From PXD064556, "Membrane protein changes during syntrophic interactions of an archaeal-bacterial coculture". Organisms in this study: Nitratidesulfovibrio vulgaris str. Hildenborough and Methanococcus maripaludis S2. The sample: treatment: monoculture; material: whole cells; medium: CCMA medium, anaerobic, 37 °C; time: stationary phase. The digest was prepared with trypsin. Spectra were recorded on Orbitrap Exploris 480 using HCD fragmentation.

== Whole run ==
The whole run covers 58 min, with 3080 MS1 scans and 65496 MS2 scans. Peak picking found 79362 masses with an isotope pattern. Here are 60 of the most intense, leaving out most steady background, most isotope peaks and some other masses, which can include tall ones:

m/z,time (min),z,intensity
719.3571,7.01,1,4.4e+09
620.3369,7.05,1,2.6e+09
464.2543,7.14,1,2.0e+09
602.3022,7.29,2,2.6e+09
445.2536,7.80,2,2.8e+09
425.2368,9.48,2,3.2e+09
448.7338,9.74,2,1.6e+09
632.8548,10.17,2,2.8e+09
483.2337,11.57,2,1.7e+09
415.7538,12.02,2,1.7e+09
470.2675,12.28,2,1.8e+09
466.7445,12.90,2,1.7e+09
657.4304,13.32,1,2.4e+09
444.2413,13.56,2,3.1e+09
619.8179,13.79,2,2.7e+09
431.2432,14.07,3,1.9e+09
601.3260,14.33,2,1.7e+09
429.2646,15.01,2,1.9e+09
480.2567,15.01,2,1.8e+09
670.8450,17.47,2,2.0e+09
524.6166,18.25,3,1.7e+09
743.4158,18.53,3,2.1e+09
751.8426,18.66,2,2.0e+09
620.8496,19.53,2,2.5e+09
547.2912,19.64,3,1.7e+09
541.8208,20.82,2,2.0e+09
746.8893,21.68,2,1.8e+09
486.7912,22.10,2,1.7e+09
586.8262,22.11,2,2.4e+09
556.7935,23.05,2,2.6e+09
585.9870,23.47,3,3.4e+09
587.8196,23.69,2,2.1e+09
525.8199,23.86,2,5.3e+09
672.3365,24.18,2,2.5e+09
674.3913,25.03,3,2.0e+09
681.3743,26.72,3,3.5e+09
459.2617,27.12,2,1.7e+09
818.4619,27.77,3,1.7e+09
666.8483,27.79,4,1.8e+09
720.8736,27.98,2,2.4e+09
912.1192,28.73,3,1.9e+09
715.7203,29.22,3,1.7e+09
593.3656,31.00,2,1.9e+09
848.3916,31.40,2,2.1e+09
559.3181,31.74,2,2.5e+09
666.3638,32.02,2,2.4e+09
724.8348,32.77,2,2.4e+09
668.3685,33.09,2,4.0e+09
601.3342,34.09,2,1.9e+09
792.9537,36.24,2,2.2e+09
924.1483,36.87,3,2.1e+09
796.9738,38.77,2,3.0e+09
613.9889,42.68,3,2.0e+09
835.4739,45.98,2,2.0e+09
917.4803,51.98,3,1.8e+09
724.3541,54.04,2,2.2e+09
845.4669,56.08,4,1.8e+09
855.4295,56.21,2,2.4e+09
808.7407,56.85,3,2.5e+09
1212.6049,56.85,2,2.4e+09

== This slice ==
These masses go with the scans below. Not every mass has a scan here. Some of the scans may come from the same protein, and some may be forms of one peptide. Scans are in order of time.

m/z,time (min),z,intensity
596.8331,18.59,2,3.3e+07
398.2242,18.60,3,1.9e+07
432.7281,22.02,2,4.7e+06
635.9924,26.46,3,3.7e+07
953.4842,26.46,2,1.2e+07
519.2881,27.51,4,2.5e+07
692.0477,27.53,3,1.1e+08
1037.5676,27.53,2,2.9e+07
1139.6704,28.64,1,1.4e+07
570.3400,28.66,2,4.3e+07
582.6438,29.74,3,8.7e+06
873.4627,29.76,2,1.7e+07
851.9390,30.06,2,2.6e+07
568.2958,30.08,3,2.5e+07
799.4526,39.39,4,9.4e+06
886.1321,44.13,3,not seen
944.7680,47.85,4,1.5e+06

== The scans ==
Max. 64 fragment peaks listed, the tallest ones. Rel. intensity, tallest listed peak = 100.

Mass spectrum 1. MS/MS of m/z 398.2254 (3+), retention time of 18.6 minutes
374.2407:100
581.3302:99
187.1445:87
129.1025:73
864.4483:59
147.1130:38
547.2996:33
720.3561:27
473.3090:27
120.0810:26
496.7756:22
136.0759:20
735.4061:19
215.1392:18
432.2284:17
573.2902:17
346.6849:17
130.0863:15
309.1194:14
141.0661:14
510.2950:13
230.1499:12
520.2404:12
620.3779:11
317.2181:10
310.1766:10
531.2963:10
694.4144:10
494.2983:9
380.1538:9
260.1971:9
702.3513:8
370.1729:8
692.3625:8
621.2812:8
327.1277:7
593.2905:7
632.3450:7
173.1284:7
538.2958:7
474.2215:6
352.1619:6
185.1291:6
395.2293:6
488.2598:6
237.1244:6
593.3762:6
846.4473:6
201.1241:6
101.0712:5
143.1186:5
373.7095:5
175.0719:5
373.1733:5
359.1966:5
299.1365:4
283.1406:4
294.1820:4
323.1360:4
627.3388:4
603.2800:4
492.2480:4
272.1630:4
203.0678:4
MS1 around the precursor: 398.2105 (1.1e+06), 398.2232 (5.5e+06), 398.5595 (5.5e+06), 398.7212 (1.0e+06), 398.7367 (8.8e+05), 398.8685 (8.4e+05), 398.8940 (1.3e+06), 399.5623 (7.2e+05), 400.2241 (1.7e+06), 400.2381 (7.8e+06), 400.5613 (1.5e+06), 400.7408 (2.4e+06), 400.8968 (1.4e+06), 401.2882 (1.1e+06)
Proposed sequence: VTKEDFVGGLK [very strong, 99%]
Source protein: CDC48 cell division cycle protein family member (MMP0176, Q6M0U2)
What each peak is:
147.1130  y1+ +K
260.1971  y2+ +L
317.2181  y3+ +G
374.2407  y4+ +G
473.3090  y5+ +V
620.3779  y6+ +F
735.4061  y7+ +D
864.4483  y8+ +E
496.7756  y9++ +K
547.2996  y10++ +T
201.1241  b2+ +VT
573.2902  b5+ +KED
720.3561  b6+ +F
129.1025  y1-H2O+
130.0863  y1-NH3+
359.1966  y7-H2O++
488.2598  y9-NH3++
538.2958  y10-H2O++
702.3513  b6-H2O+
173.1284  a2+
692.3625  a6+
230.1499  internal-TK
373.1733  internal-KED
474.2215  internal-TKED
520.2404  internal-KEDF
120.0810  Imm-F

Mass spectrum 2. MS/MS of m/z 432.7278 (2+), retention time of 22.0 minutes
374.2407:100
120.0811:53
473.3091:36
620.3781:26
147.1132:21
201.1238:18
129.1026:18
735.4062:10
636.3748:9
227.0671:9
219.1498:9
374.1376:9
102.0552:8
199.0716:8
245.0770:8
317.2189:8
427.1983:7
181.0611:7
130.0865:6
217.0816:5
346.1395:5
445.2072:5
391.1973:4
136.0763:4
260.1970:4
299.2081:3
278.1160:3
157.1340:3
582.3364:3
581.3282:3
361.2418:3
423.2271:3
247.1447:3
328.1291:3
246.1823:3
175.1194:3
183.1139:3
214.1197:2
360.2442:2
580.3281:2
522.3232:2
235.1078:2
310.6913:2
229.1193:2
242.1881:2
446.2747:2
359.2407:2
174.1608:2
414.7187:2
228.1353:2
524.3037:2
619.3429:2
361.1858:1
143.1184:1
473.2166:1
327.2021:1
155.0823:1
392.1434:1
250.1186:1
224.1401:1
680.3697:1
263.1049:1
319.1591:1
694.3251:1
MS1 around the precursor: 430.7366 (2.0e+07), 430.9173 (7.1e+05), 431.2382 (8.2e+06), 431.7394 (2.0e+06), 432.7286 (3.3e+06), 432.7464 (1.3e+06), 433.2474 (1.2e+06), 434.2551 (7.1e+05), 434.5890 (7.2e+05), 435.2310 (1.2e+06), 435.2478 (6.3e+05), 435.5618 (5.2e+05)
Compared with scan 1, this peptide measures about 328.21 Da lighter. Recurring here: that scan's y1+, y2+, y3+, y4+, y5+, y6+ and y7+. Shifted by that mass: scan 1's b5+ to 245.0770 (b2+ here), b6+ to 392.1434 (b3+ here).
Proposed sequence: EDFVGGLK [very strong, 99%]
Source protein: CDC48 cell division cycle protein family member (MMP0176, Q6M0U2)
What each peak is:
147.1132  y1+ +K
260.1970  y2+ +L
317.2189  y3+ +G
374.2407  y4+ +G
473.3091  y5+ +V
620.3781  y6+ +F
310.6913  y6++
735.4062  y7+ +D
245.0770  b2+ +ED
392.1434  b3+ +F
129.1026  y1-H2O+
130.0865  y1-NH3+
242.1881  y2-H2O+
299.2081  y3-H2O+
227.0671  b2-H2O+
374.1376  b3-H2O+
102.0552  a1+
217.0816  a2+
214.1197  internal-VGG
219.1498  internal-FV-CO
228.1353  internal-GGL
235.1078  internal-DF-CO
247.1447  internal-FV
263.1049  internal-DF
327.2021  internal-VGGL
361.1858  internal-FVGG
120.0811  Imm-F

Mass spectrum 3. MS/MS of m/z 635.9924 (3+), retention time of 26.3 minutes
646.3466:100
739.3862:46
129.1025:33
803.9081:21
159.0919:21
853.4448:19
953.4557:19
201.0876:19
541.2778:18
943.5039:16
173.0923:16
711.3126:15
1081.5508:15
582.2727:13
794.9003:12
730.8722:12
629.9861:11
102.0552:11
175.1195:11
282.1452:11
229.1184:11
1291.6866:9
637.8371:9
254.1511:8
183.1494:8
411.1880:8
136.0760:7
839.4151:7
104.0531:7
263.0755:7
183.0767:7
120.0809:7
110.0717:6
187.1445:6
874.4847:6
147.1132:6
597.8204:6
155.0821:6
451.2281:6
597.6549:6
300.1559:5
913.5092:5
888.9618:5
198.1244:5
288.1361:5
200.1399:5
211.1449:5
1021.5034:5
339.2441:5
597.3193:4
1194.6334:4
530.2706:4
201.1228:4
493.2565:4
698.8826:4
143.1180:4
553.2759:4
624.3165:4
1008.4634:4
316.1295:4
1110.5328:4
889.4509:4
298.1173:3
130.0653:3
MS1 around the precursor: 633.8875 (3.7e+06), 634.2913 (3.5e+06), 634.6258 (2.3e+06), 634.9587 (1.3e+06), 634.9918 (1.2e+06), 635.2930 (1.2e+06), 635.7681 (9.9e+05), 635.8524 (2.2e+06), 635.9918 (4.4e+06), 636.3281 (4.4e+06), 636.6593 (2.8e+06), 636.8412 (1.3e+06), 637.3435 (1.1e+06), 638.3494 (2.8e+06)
Proposed sequence: EAVEWPIKNKEMFER [very strong, 99%]
Source protein: CDC48 cell division cycle protein family member (MMP0176, Q6M0U2)
What each peak is:
175.1195  y1+ +R
451.2281  y3+ +FE
582.2727  y4+ +M
711.3126  y5+ +E
839.4151  y6+ +K
953.4557  y7+ +N
1081.5508  y8+ +K
541.2778  y8++
1194.6334  y9+ +I
597.8204  y9++
1291.6866  y10+ +P
646.3466  y10++
739.3862  y11++ +W
803.9081  y12++ +E
853.4448  y13++ +V
888.9618  y14++ +A
201.0876  b2+ +EA
300.1559  b3+ +V
637.8371  y10-NH3++
730.8722  y11-NH3++
794.9003  y12-H2O++
183.0767  b2-H2O+
282.1452  b3-H2O+
411.1880  b4-H2O+
102.0552  a1+
173.0923  a2+
629.9861  prec-H2O+++
183.1494  internal-PI-CO
201.1228  internal-VE-CO
211.1449  internal-PI
229.1184  internal-VE
288.1361  internal-EW-CO
298.1173  internal-EW-H2O
316.1295  internal-EW
104.0531  Imm-M
120.0809  Imm-F
159.0919  Imm-W

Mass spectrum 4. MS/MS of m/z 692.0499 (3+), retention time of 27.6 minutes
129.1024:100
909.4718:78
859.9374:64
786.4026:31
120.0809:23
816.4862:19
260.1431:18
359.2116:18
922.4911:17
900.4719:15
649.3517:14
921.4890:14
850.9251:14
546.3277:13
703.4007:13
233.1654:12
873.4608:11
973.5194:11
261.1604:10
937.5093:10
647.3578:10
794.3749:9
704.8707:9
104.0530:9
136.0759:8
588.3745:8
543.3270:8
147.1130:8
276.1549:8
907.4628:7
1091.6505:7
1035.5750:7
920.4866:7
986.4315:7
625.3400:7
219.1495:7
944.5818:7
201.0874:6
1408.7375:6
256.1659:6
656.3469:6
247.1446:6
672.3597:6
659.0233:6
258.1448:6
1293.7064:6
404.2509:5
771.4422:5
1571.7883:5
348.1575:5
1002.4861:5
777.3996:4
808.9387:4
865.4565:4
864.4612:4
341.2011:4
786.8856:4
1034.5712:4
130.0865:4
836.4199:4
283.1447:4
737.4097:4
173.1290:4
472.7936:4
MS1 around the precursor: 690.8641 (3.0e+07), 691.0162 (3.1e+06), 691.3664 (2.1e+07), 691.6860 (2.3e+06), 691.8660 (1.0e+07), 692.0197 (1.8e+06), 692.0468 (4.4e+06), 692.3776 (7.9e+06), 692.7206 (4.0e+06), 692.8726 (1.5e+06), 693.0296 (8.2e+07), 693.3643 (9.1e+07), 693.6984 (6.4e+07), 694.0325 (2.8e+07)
Proposed sequence: VTKEDFVGGLKEVEPSALR [strong, 90%]
Source protein: CDC48 cell division cycle protein family member (MMP0176, Q6M0U2)
What each peak is:
543.3270  y5+
771.4422  y7+ +VE
808.9387  y15++
873.4608  y16++ +E
937.5093  y17++ +K
625.3400  y17+++
659.0233  y18+++ +T
864.4612  y16-H2O++
173.1290  a2+
120.0809  Imm-F
Probable co-eluting peptide: MKVFYDSDFKLDALKEK [z=3] - y1+ 147.1130, b2+ 260.1431, y2+ 276.1549, b3+ 359.2116, y3+ 404.2509, y5+ 588.3745, y6+ 703.4007, y7+ 816.4862, y8+ 944.5818, b8+ 986.4315, y9+ 1091.6505, y11+ 1293.7064, y12+ 1408.7375

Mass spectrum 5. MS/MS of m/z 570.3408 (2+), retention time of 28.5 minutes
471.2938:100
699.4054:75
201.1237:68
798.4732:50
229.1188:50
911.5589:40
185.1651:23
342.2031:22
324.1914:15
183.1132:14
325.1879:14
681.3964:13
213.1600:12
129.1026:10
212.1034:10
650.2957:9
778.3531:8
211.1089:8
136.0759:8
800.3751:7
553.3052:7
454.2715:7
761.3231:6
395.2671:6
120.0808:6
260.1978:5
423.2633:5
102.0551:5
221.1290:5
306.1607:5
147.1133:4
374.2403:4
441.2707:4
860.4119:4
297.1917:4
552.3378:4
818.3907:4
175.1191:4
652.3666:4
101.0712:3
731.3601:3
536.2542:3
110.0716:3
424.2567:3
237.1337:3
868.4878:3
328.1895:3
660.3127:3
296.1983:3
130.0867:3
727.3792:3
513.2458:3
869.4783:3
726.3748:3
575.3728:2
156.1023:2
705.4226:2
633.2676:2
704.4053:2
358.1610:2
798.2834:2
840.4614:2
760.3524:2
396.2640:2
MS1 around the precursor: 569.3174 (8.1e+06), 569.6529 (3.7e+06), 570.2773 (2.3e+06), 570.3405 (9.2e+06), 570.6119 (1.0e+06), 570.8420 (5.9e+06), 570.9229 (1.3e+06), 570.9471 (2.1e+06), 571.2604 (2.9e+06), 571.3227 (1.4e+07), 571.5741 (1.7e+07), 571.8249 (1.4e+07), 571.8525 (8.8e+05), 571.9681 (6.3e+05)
Proposed sequence: EVLVEVPNIK [very strong, 99%]
Source protein: CDC48 cell division cycle protein family member (MMP0176, Q6M0U2)
What each peak is:
147.1133  y1+ +K
260.1978  y2+ +I
374.2403  y3+ +N
471.2938  y4+ +P
699.4054  y6+ +EV
798.4732  y7+ +V
911.5589  y8+ +L
229.1188  b2+ +EV
342.2031  b3+ +L
441.2707  b4+ +V
129.1026  y1-H2O+
130.0867  y1-NH3+
454.2715  y4-NH3+
681.3964  y6-H2O+
211.1089  b2-H2O+
324.1914  b3-H2O+
423.2633  b4-H2O+
102.0551  a1+
201.1237  a2+
185.1651  internal-VL-CO
212.1034  internal-PN
213.1600  internal-VL
325.1879  internal-PNI
328.1895  internal-VEV
424.2567  internal-VPNI

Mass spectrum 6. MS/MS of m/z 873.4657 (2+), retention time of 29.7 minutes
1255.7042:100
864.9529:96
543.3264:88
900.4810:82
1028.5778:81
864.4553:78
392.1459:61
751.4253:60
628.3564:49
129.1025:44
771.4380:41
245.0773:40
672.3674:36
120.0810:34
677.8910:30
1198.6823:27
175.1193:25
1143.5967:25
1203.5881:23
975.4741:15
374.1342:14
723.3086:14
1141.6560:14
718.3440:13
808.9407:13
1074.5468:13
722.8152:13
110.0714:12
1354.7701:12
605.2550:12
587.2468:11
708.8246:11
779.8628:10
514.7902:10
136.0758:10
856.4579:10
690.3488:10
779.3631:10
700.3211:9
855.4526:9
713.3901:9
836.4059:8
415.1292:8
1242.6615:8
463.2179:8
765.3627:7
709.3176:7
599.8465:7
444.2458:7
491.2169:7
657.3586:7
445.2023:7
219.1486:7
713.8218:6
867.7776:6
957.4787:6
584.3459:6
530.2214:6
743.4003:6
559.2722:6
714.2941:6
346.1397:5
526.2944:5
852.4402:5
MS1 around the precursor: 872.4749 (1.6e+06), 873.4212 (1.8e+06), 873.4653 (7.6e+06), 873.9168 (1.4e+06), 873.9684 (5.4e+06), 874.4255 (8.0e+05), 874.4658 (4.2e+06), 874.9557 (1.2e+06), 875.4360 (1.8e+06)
Relative to scan 4, this peptide measures about 328.21 Da lighter. Recurring here: that scan's y5+, y7+ and y15++.
Proposed sequence: EDFVGGLKEVEPSALR [very strong, 99%]
Source protein: CDC48 cell division cycle protein family member (MMP0176, Q6M0U2)
What each peak is:
175.1193  y1+ +R
543.3264  y5+
672.3674  y6+ +E
771.4380  y7+ +V
900.4810  y8+ +E
1028.5778  y9+ +K
514.7902  y9++
1141.6560  y10+ +L
1198.6823  y11+ +G
599.8465  y11++
1255.7042  y12+ +G
628.3564  y12++
1354.7701  y13+ +V
677.8910  y13++
751.4253  y14++ +F
808.9407  y15++ +D
245.0773  b2+ +ED
392.1459  b3+ +F
491.2169  b4+ +V
605.2550  b6+ +GG
718.3440  b7+ +L
975.4741  b9+ +KE
1074.5468  b10+ +V
1203.5881  b11+ +E
526.2944  y5-NH3+
374.1342  b3-H2O+
530.2214  b5-H2O+
587.2468  b6-H2O+
957.4787  b9-H2O+
463.2179  a4+
690.3488  a7+
864.4553  prec-H2O++
864.9529  prec-NH3++
120.0810  Imm-F

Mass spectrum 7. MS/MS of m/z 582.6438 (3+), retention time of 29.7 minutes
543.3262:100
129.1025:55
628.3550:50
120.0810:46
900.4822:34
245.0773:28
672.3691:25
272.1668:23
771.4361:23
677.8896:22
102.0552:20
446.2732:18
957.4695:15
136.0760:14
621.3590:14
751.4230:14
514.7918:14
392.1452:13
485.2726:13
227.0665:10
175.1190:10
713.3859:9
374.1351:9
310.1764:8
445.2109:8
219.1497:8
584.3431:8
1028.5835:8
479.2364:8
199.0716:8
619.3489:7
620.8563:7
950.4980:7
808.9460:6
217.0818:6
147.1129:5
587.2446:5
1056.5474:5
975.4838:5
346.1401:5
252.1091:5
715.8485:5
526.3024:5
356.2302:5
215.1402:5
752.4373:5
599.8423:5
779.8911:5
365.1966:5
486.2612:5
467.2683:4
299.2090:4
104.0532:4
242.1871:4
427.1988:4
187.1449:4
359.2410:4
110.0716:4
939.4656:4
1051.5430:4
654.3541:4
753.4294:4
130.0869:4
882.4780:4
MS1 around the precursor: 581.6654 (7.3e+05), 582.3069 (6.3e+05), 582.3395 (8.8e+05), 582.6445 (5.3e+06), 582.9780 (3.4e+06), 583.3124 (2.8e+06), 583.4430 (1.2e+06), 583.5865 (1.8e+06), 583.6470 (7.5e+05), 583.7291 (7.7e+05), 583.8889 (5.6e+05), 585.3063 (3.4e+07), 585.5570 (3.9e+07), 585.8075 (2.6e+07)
Same neutral mass as scan 6, at another charge and at about the same time. Shared peaks include scan 6's y7+, y8+, y9+, y9++, y11++, y12++, y13++ and y14++.
Proposed sequence: EDFVGGLKEVEPSALR [very strong, 99%]
Source protein: CDC48 cell division cycle protein family member (MMP0176, Q6M0U2)
What each peak is:
175.1190  y1+ +R
359.2410  y3+ +AL
446.2732  y4+ +S
543.3262  y5+ +P
272.1668  y5++
672.3691  y6+ +E
771.4361  y7+ +V
900.4822  y8+ +E
1028.5835  y9+ +K
514.7918  y9++
599.8423  y11++ +GL
628.3550  y12++ +G
677.8896  y13++ +V
751.4230  y14++ +F
245.0773  b2+ +ED
392.1452  b3+ +F
975.4838  b9+
526.3024  y5-NH3+
654.3541  y6-H2O+
753.4294  y7-H2O+
882.4780  y8-H2O+
619.3489  y12-H2O++
227.0665  b2-H2O+
374.1351  b3-H2O+
587.2446  b6-H2O+
957.4695  b9-H2O+
479.2364  b9-H2O++
1056.5474  b10-H2O+
102.0552  a1+
217.0818  a2+
242.1871  internal-LK
299.2090  internal-GLK
356.2302  internal-GGLK
120.0810  Imm-F

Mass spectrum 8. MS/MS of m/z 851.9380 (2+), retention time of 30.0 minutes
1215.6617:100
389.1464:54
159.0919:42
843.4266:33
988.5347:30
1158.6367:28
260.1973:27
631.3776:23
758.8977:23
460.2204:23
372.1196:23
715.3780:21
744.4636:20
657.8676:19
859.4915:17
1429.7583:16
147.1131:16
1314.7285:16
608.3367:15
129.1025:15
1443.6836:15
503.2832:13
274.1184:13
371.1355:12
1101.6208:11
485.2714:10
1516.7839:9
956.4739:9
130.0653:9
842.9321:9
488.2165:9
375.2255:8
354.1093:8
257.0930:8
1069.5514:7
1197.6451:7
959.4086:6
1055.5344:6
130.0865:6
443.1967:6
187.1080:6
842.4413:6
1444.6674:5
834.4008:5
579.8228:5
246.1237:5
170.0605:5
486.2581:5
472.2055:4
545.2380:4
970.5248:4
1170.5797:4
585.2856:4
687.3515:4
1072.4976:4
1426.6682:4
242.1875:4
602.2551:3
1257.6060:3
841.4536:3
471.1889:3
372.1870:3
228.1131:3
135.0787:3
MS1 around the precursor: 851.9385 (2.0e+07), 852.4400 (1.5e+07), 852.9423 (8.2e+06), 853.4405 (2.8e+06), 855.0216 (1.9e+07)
Proposed sequence: WSDVGGLEDIKQDLK [very strong, 99%]
Source protein: CDC48 cell division cycle protein family member (MMP0176, Q6M0U2)
What each peak is:
147.1131  y1+ +K
260.1973  y2+ +L
375.2255  y3+ +D
503.2832  y4+ +Q
631.3776  y5+ +K
744.4636  y6+ +I
859.4915  y7+ +D
988.5347  y8+ +E
1101.6208  y9+ +L
1158.6367  y10+ +G
579.8228  y10++
1215.6617  y11+ +G
608.3367  y11++
1314.7285  y12+ +V
657.8676  y12++
1429.7583  y13+ +D
715.3780  y13++
1516.7839  y14+ +S
758.8977  y14++
274.1184  b2+ +WS
389.1464  b3+ +D
488.2165  b4+ +V
545.2380  b5+ +G
602.2551  b6+ +G
959.4086  b9+ +LED
1072.4976  b10+ +I
1443.6836  b13+ +KQD
129.1025  y1-H2O+
130.0865  y1-NH3+
242.1875  y2-H2O+
485.2714  y4-H2O+
486.2581  y4-NH3+
970.5248  y8-H2O+
1197.6451  y11-H2O+
371.1355  b3-H2O+
246.1237  a2+
460.2204  a4+
842.9321  prec-H2O++
843.4266  prec-NH3++
372.1870  internal-KQD
159.0919  Imm-W

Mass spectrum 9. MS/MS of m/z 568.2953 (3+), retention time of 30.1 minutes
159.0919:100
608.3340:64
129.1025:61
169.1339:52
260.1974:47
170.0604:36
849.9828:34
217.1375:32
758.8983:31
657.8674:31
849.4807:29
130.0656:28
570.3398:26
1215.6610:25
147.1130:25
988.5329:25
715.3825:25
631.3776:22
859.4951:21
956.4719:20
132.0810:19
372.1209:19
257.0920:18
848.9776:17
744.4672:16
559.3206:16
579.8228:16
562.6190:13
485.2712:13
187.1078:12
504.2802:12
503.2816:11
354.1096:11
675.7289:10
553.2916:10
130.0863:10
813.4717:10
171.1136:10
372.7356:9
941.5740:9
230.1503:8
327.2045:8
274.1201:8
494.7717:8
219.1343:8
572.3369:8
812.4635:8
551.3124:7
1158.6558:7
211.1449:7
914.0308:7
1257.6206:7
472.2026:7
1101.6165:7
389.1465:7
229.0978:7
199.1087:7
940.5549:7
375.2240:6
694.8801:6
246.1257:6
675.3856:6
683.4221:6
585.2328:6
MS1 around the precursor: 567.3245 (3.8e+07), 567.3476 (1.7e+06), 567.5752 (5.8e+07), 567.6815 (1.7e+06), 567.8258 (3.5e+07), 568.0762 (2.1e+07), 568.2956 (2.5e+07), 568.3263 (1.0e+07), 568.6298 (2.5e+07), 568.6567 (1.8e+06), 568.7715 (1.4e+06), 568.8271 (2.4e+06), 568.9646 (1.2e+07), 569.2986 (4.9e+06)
The same neutral mass as scan 8, at another charge and at about the same time. The peaks in common include scan 8's y8+, y9+, y10++, y11+, y11++, y12++, y13++ and y14++.
Proposed sequence: WSDVGGLEDIKQDLK [very strong, 99%]
Source protein: CDC48 cell division cycle protein family member (MMP0176, Q6M0U2)
What each peak is:
147.1130  y1+ +K
260.1974  y2+ +L
375.2240  y3+ +D
503.2816  y4+ +Q
631.3776  y5+ +K
744.4672  y6+ +I
372.7356  y6++
859.4951  y7+ +D
988.5329  y8+ +E
494.7717  y8++
1101.6165  y9+ +L
551.3124  y9++
579.8228  y10++ +G
1215.6610  y11+ +G
608.3340  y11++
657.8674  y12++ +V
715.3825  y13++ +D
758.8983  y14++ +S
274.1201  b2+ +WS
389.1465  b3+ +D
129.1025  y1-H2O+
130.0863  y1-NH3+
485.2712  y4-H2O+
246.1257  a2+
562.6190  prec-NH3+++
171.1136  internal-GL
327.2045  internal-VGGL
159.0919  Imm-W
Probable co-eluting peptide: LMPTKPLVMESVKEIPQLGR [z=4] - y5+ 570.3398, y6+ 683.4221, y7+ 812.4635, y8+ 940.5549

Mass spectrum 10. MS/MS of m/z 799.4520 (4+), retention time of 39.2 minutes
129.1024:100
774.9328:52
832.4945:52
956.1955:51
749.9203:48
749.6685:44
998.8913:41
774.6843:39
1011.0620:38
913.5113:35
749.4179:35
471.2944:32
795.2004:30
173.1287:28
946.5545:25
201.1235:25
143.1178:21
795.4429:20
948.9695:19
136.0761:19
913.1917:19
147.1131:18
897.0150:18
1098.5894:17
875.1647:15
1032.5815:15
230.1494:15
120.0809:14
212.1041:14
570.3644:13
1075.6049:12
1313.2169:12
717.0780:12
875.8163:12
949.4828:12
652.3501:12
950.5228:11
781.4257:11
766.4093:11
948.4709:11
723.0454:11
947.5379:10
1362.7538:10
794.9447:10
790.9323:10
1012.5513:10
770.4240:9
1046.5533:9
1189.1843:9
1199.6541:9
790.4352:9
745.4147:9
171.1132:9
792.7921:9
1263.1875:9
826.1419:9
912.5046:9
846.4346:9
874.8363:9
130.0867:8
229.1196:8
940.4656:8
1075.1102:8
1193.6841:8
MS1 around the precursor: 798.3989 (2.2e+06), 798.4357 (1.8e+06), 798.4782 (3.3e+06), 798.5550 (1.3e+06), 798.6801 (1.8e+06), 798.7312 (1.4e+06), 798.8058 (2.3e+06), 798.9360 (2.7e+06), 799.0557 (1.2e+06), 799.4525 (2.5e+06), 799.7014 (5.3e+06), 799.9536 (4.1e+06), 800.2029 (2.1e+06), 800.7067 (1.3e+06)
Proposed sequence: VTKEDFVGGLKEVEPSALREVLVEVPNIK [very strong, 99%]
Source protein: CDC48 cell division cycle protein family member (MMP0176, Q6M0U2)
What each peak is:
147.1131  y1+ +K
471.2944  y4+ +PNI
570.3644  y5+ +V
832.4945  y15++
897.0150  y16++ +E
946.5545  y17++ +V
1011.0620  y18++ +E
1075.1102  y19++ +K
717.0780  y19+++
792.7921  y22+++ +GGL
874.8363  y24+++ +FV
913.1917  y25+++ +D
956.1955  y26+++ +E
998.8913  y27+++ +K
749.4179  y27++++
1032.5815  y28+++ +T
774.6843  y28++++
201.1235  b2+ +VT
1046.5533  b10+
652.3501  b12++ +KE
766.4093  b14++ +VE
950.5228  b18++
1313.2169  b24++
875.8163  b24+++
1362.7538  b25++ +V
129.1024  y1-H2O+
130.0867  y1-NH3+
173.1287  a2+
794.9447  prec-H2O++++
795.2004  prec-NH3++++
143.1178  internal-GL-CO
171.1132  internal-GL
212.1041  internal-PN
229.1196  internal-EV
230.1494  internal-TK
120.0809  Imm-F
749.6685  y27++++ iso1
749.9203  y27++++ iso2
774.9328  y28++++ iso1
875.1647  y24+++ iso1
1075.6049  y19++ iso1

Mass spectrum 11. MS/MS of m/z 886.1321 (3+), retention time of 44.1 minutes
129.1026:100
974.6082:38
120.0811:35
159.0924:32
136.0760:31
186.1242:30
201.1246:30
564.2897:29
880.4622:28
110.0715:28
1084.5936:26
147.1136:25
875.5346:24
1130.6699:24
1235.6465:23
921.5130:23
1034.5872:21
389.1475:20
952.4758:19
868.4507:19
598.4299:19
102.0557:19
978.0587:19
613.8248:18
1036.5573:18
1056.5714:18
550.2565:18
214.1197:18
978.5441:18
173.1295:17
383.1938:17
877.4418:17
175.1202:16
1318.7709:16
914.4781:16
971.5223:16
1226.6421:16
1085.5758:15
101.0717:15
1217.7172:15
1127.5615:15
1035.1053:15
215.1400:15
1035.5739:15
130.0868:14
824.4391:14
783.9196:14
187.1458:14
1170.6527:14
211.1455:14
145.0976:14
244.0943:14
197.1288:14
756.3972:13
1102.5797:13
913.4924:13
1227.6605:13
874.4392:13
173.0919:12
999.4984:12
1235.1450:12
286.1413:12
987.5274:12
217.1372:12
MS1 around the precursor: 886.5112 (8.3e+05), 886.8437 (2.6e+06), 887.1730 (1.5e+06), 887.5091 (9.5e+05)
Proposed sequence: WSDVGGLEDIKQDLKEAVEWPIK selected as M+1 [weak, 55%]; or another sequence or form [weak, 45%]
Source protein: CDC48 cell division cycle protein family member (MMP0176, Q6M0U2), if the peptide is right
What each peak is:
147.1136  y1+ +K
971.5223  y8+
1084.5936  y19++
1235.1450  y22++ +SDV
389.1475  b3+ +WSD
129.1026  y1-H2O+
130.0868  y1-NH3+
1226.6421  y22-NH3++
101.0717  Imm-Q
102.0557  Imm-E
159.0924  Imm-W
1235.6465  y22++ iso1

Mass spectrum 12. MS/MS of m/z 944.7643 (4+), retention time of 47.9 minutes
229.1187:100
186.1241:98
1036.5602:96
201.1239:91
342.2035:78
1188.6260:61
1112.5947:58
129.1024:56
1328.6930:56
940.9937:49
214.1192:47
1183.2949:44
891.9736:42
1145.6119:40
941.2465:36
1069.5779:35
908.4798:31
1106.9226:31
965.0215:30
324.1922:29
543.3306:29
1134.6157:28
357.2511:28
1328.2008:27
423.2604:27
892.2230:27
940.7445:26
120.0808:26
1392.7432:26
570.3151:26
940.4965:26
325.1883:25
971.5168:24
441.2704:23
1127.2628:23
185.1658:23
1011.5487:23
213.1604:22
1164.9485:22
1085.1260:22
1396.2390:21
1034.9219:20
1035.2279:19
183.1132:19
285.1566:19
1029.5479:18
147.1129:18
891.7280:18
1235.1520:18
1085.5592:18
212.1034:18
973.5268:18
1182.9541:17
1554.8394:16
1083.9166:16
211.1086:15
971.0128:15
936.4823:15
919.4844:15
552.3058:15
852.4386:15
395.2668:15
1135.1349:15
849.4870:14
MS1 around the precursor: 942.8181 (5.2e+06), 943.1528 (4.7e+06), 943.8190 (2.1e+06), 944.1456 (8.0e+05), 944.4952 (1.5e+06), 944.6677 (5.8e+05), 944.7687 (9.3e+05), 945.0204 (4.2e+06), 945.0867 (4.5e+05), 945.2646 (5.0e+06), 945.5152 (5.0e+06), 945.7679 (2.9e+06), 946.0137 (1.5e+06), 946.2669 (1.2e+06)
Against scan 5, the neutral mass is about 2636.36 Da heavier. Recurring here: scan 5's b2+, b3+, b4+ and y1+.
Proposed sequence: EVLVEVPNIKWSDVGGLEDIKQDLKEAVEWPIK [strong, 90%]
Source protein: CDC48 cell division cycle protein family member (MMP0176, Q6M0U2)
What each peak is:
147.1129  y1+ +K
357.2511  y3+ +PI
543.3306  y4+ +W
971.5168  y8+
971.0128  y16++
1235.1520  y22++
1328.2008  y23++ +W
1036.5602  y27+++
1069.5779  y28+++ +V
1112.5947  y29+++ +E
1145.6119  y30+++ +V
1183.2949  y31+++ +L
229.1187  b2+ +EV
342.2035  b3+ +L
441.2704  b4+ +V
570.3151  b5+ +E
129.1024  y1-H2O+
211.1086  b2-H2O+
324.1922  b3-H2O+
423.2604  b4-H2O+
552.3058  b5-H2O+
201.1239  a2+
940.4965  prec-NH3++++
185.1658  internal-VL-CO
212.1034  internal-PN
213.1604  internal-VL
214.1192  internal-VGG
325.1883  internal-PNI
940.7445  prec-NH3++++ iso1
940.9937  prec-NH3++++ iso2
941.2465  prec-NH3++++ iso3
1328.6930  y23++ iso1

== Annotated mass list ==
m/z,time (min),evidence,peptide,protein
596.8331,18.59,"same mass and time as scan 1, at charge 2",VTKEDFVGGLK,CDC48 cell division cycle protein family member (Q6M0U2)
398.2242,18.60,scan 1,VTKEDFVGGLK,CDC48 cell division cycle protein family member (Q6M0U2)
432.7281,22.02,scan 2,EDFVGGLK,CDC48 cell division cycle protein family member (Q6M0U2)
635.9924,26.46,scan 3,EAVEWPIKNKEMFER,CDC48 cell division cycle protein family member (Q6M0U2)
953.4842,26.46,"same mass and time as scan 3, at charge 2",EAVEWPIKNKEMFER,CDC48 cell division cycle protein family member (Q6M0U2)
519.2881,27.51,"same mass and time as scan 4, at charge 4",VTKEDFVGGLKEVEPSALR,CDC48 cell division cycle protein family member (Q6M0U2)
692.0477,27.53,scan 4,VTKEDFVGGLKEVEPSALR,CDC48 cell division cycle protein family member (Q6M0U2)
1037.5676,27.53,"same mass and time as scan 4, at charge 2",VTKEDFVGGLKEVEPSALR,CDC48 cell division cycle protein family member (Q6M0U2)
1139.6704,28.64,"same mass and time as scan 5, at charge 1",EVLVEVPNIK,CDC48 cell division cycle protein family member (Q6M0U2)
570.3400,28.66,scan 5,EVLVEVPNIK,CDC48 cell division cycle protein family member (Q6M0U2)
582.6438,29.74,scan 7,EDFVGGLKEVEPSALR,CDC48 cell division cycle protein family member (Q6M0U2)
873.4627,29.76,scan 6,EDFVGGLKEVEPSALR,CDC48 cell division cycle protein family member (Q6M0U2)
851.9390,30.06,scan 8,WSDVGGLEDIKQDLK,CDC48 cell division cycle protein family member (Q6M0U2)
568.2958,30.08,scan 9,WSDVGGLEDIKQDLK,CDC48 cell division cycle protein family member (Q6M0U2)
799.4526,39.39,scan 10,VTKEDFVGGLKEVEPSALREVLVEVPNIK,CDC48 cell division cycle protein family member (Q6M0U2)
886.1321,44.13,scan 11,WSDVGGLEDIKQDLKEAVEWPIK selected as M+1 (uncertain),"CDC48 cell division cycle protein family member (Q6M0U2), if the peptide is right"
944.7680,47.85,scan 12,EVLVEVPNIKWSDVGGLEDIKQDLKEAVEWPIK,CDC48 cell division cycle protein family member (Q6M0U2)

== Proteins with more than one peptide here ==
- Scans 1, 2, 3, 4, 5, 6, 7, 8, 9, 10 and 12: 9 peptides of CDC48 cell division cycle protein family member (MMP0176, Q6M0U2). These scans cover residues 477-535 of its 788 residues. Scan 11 may belong here too.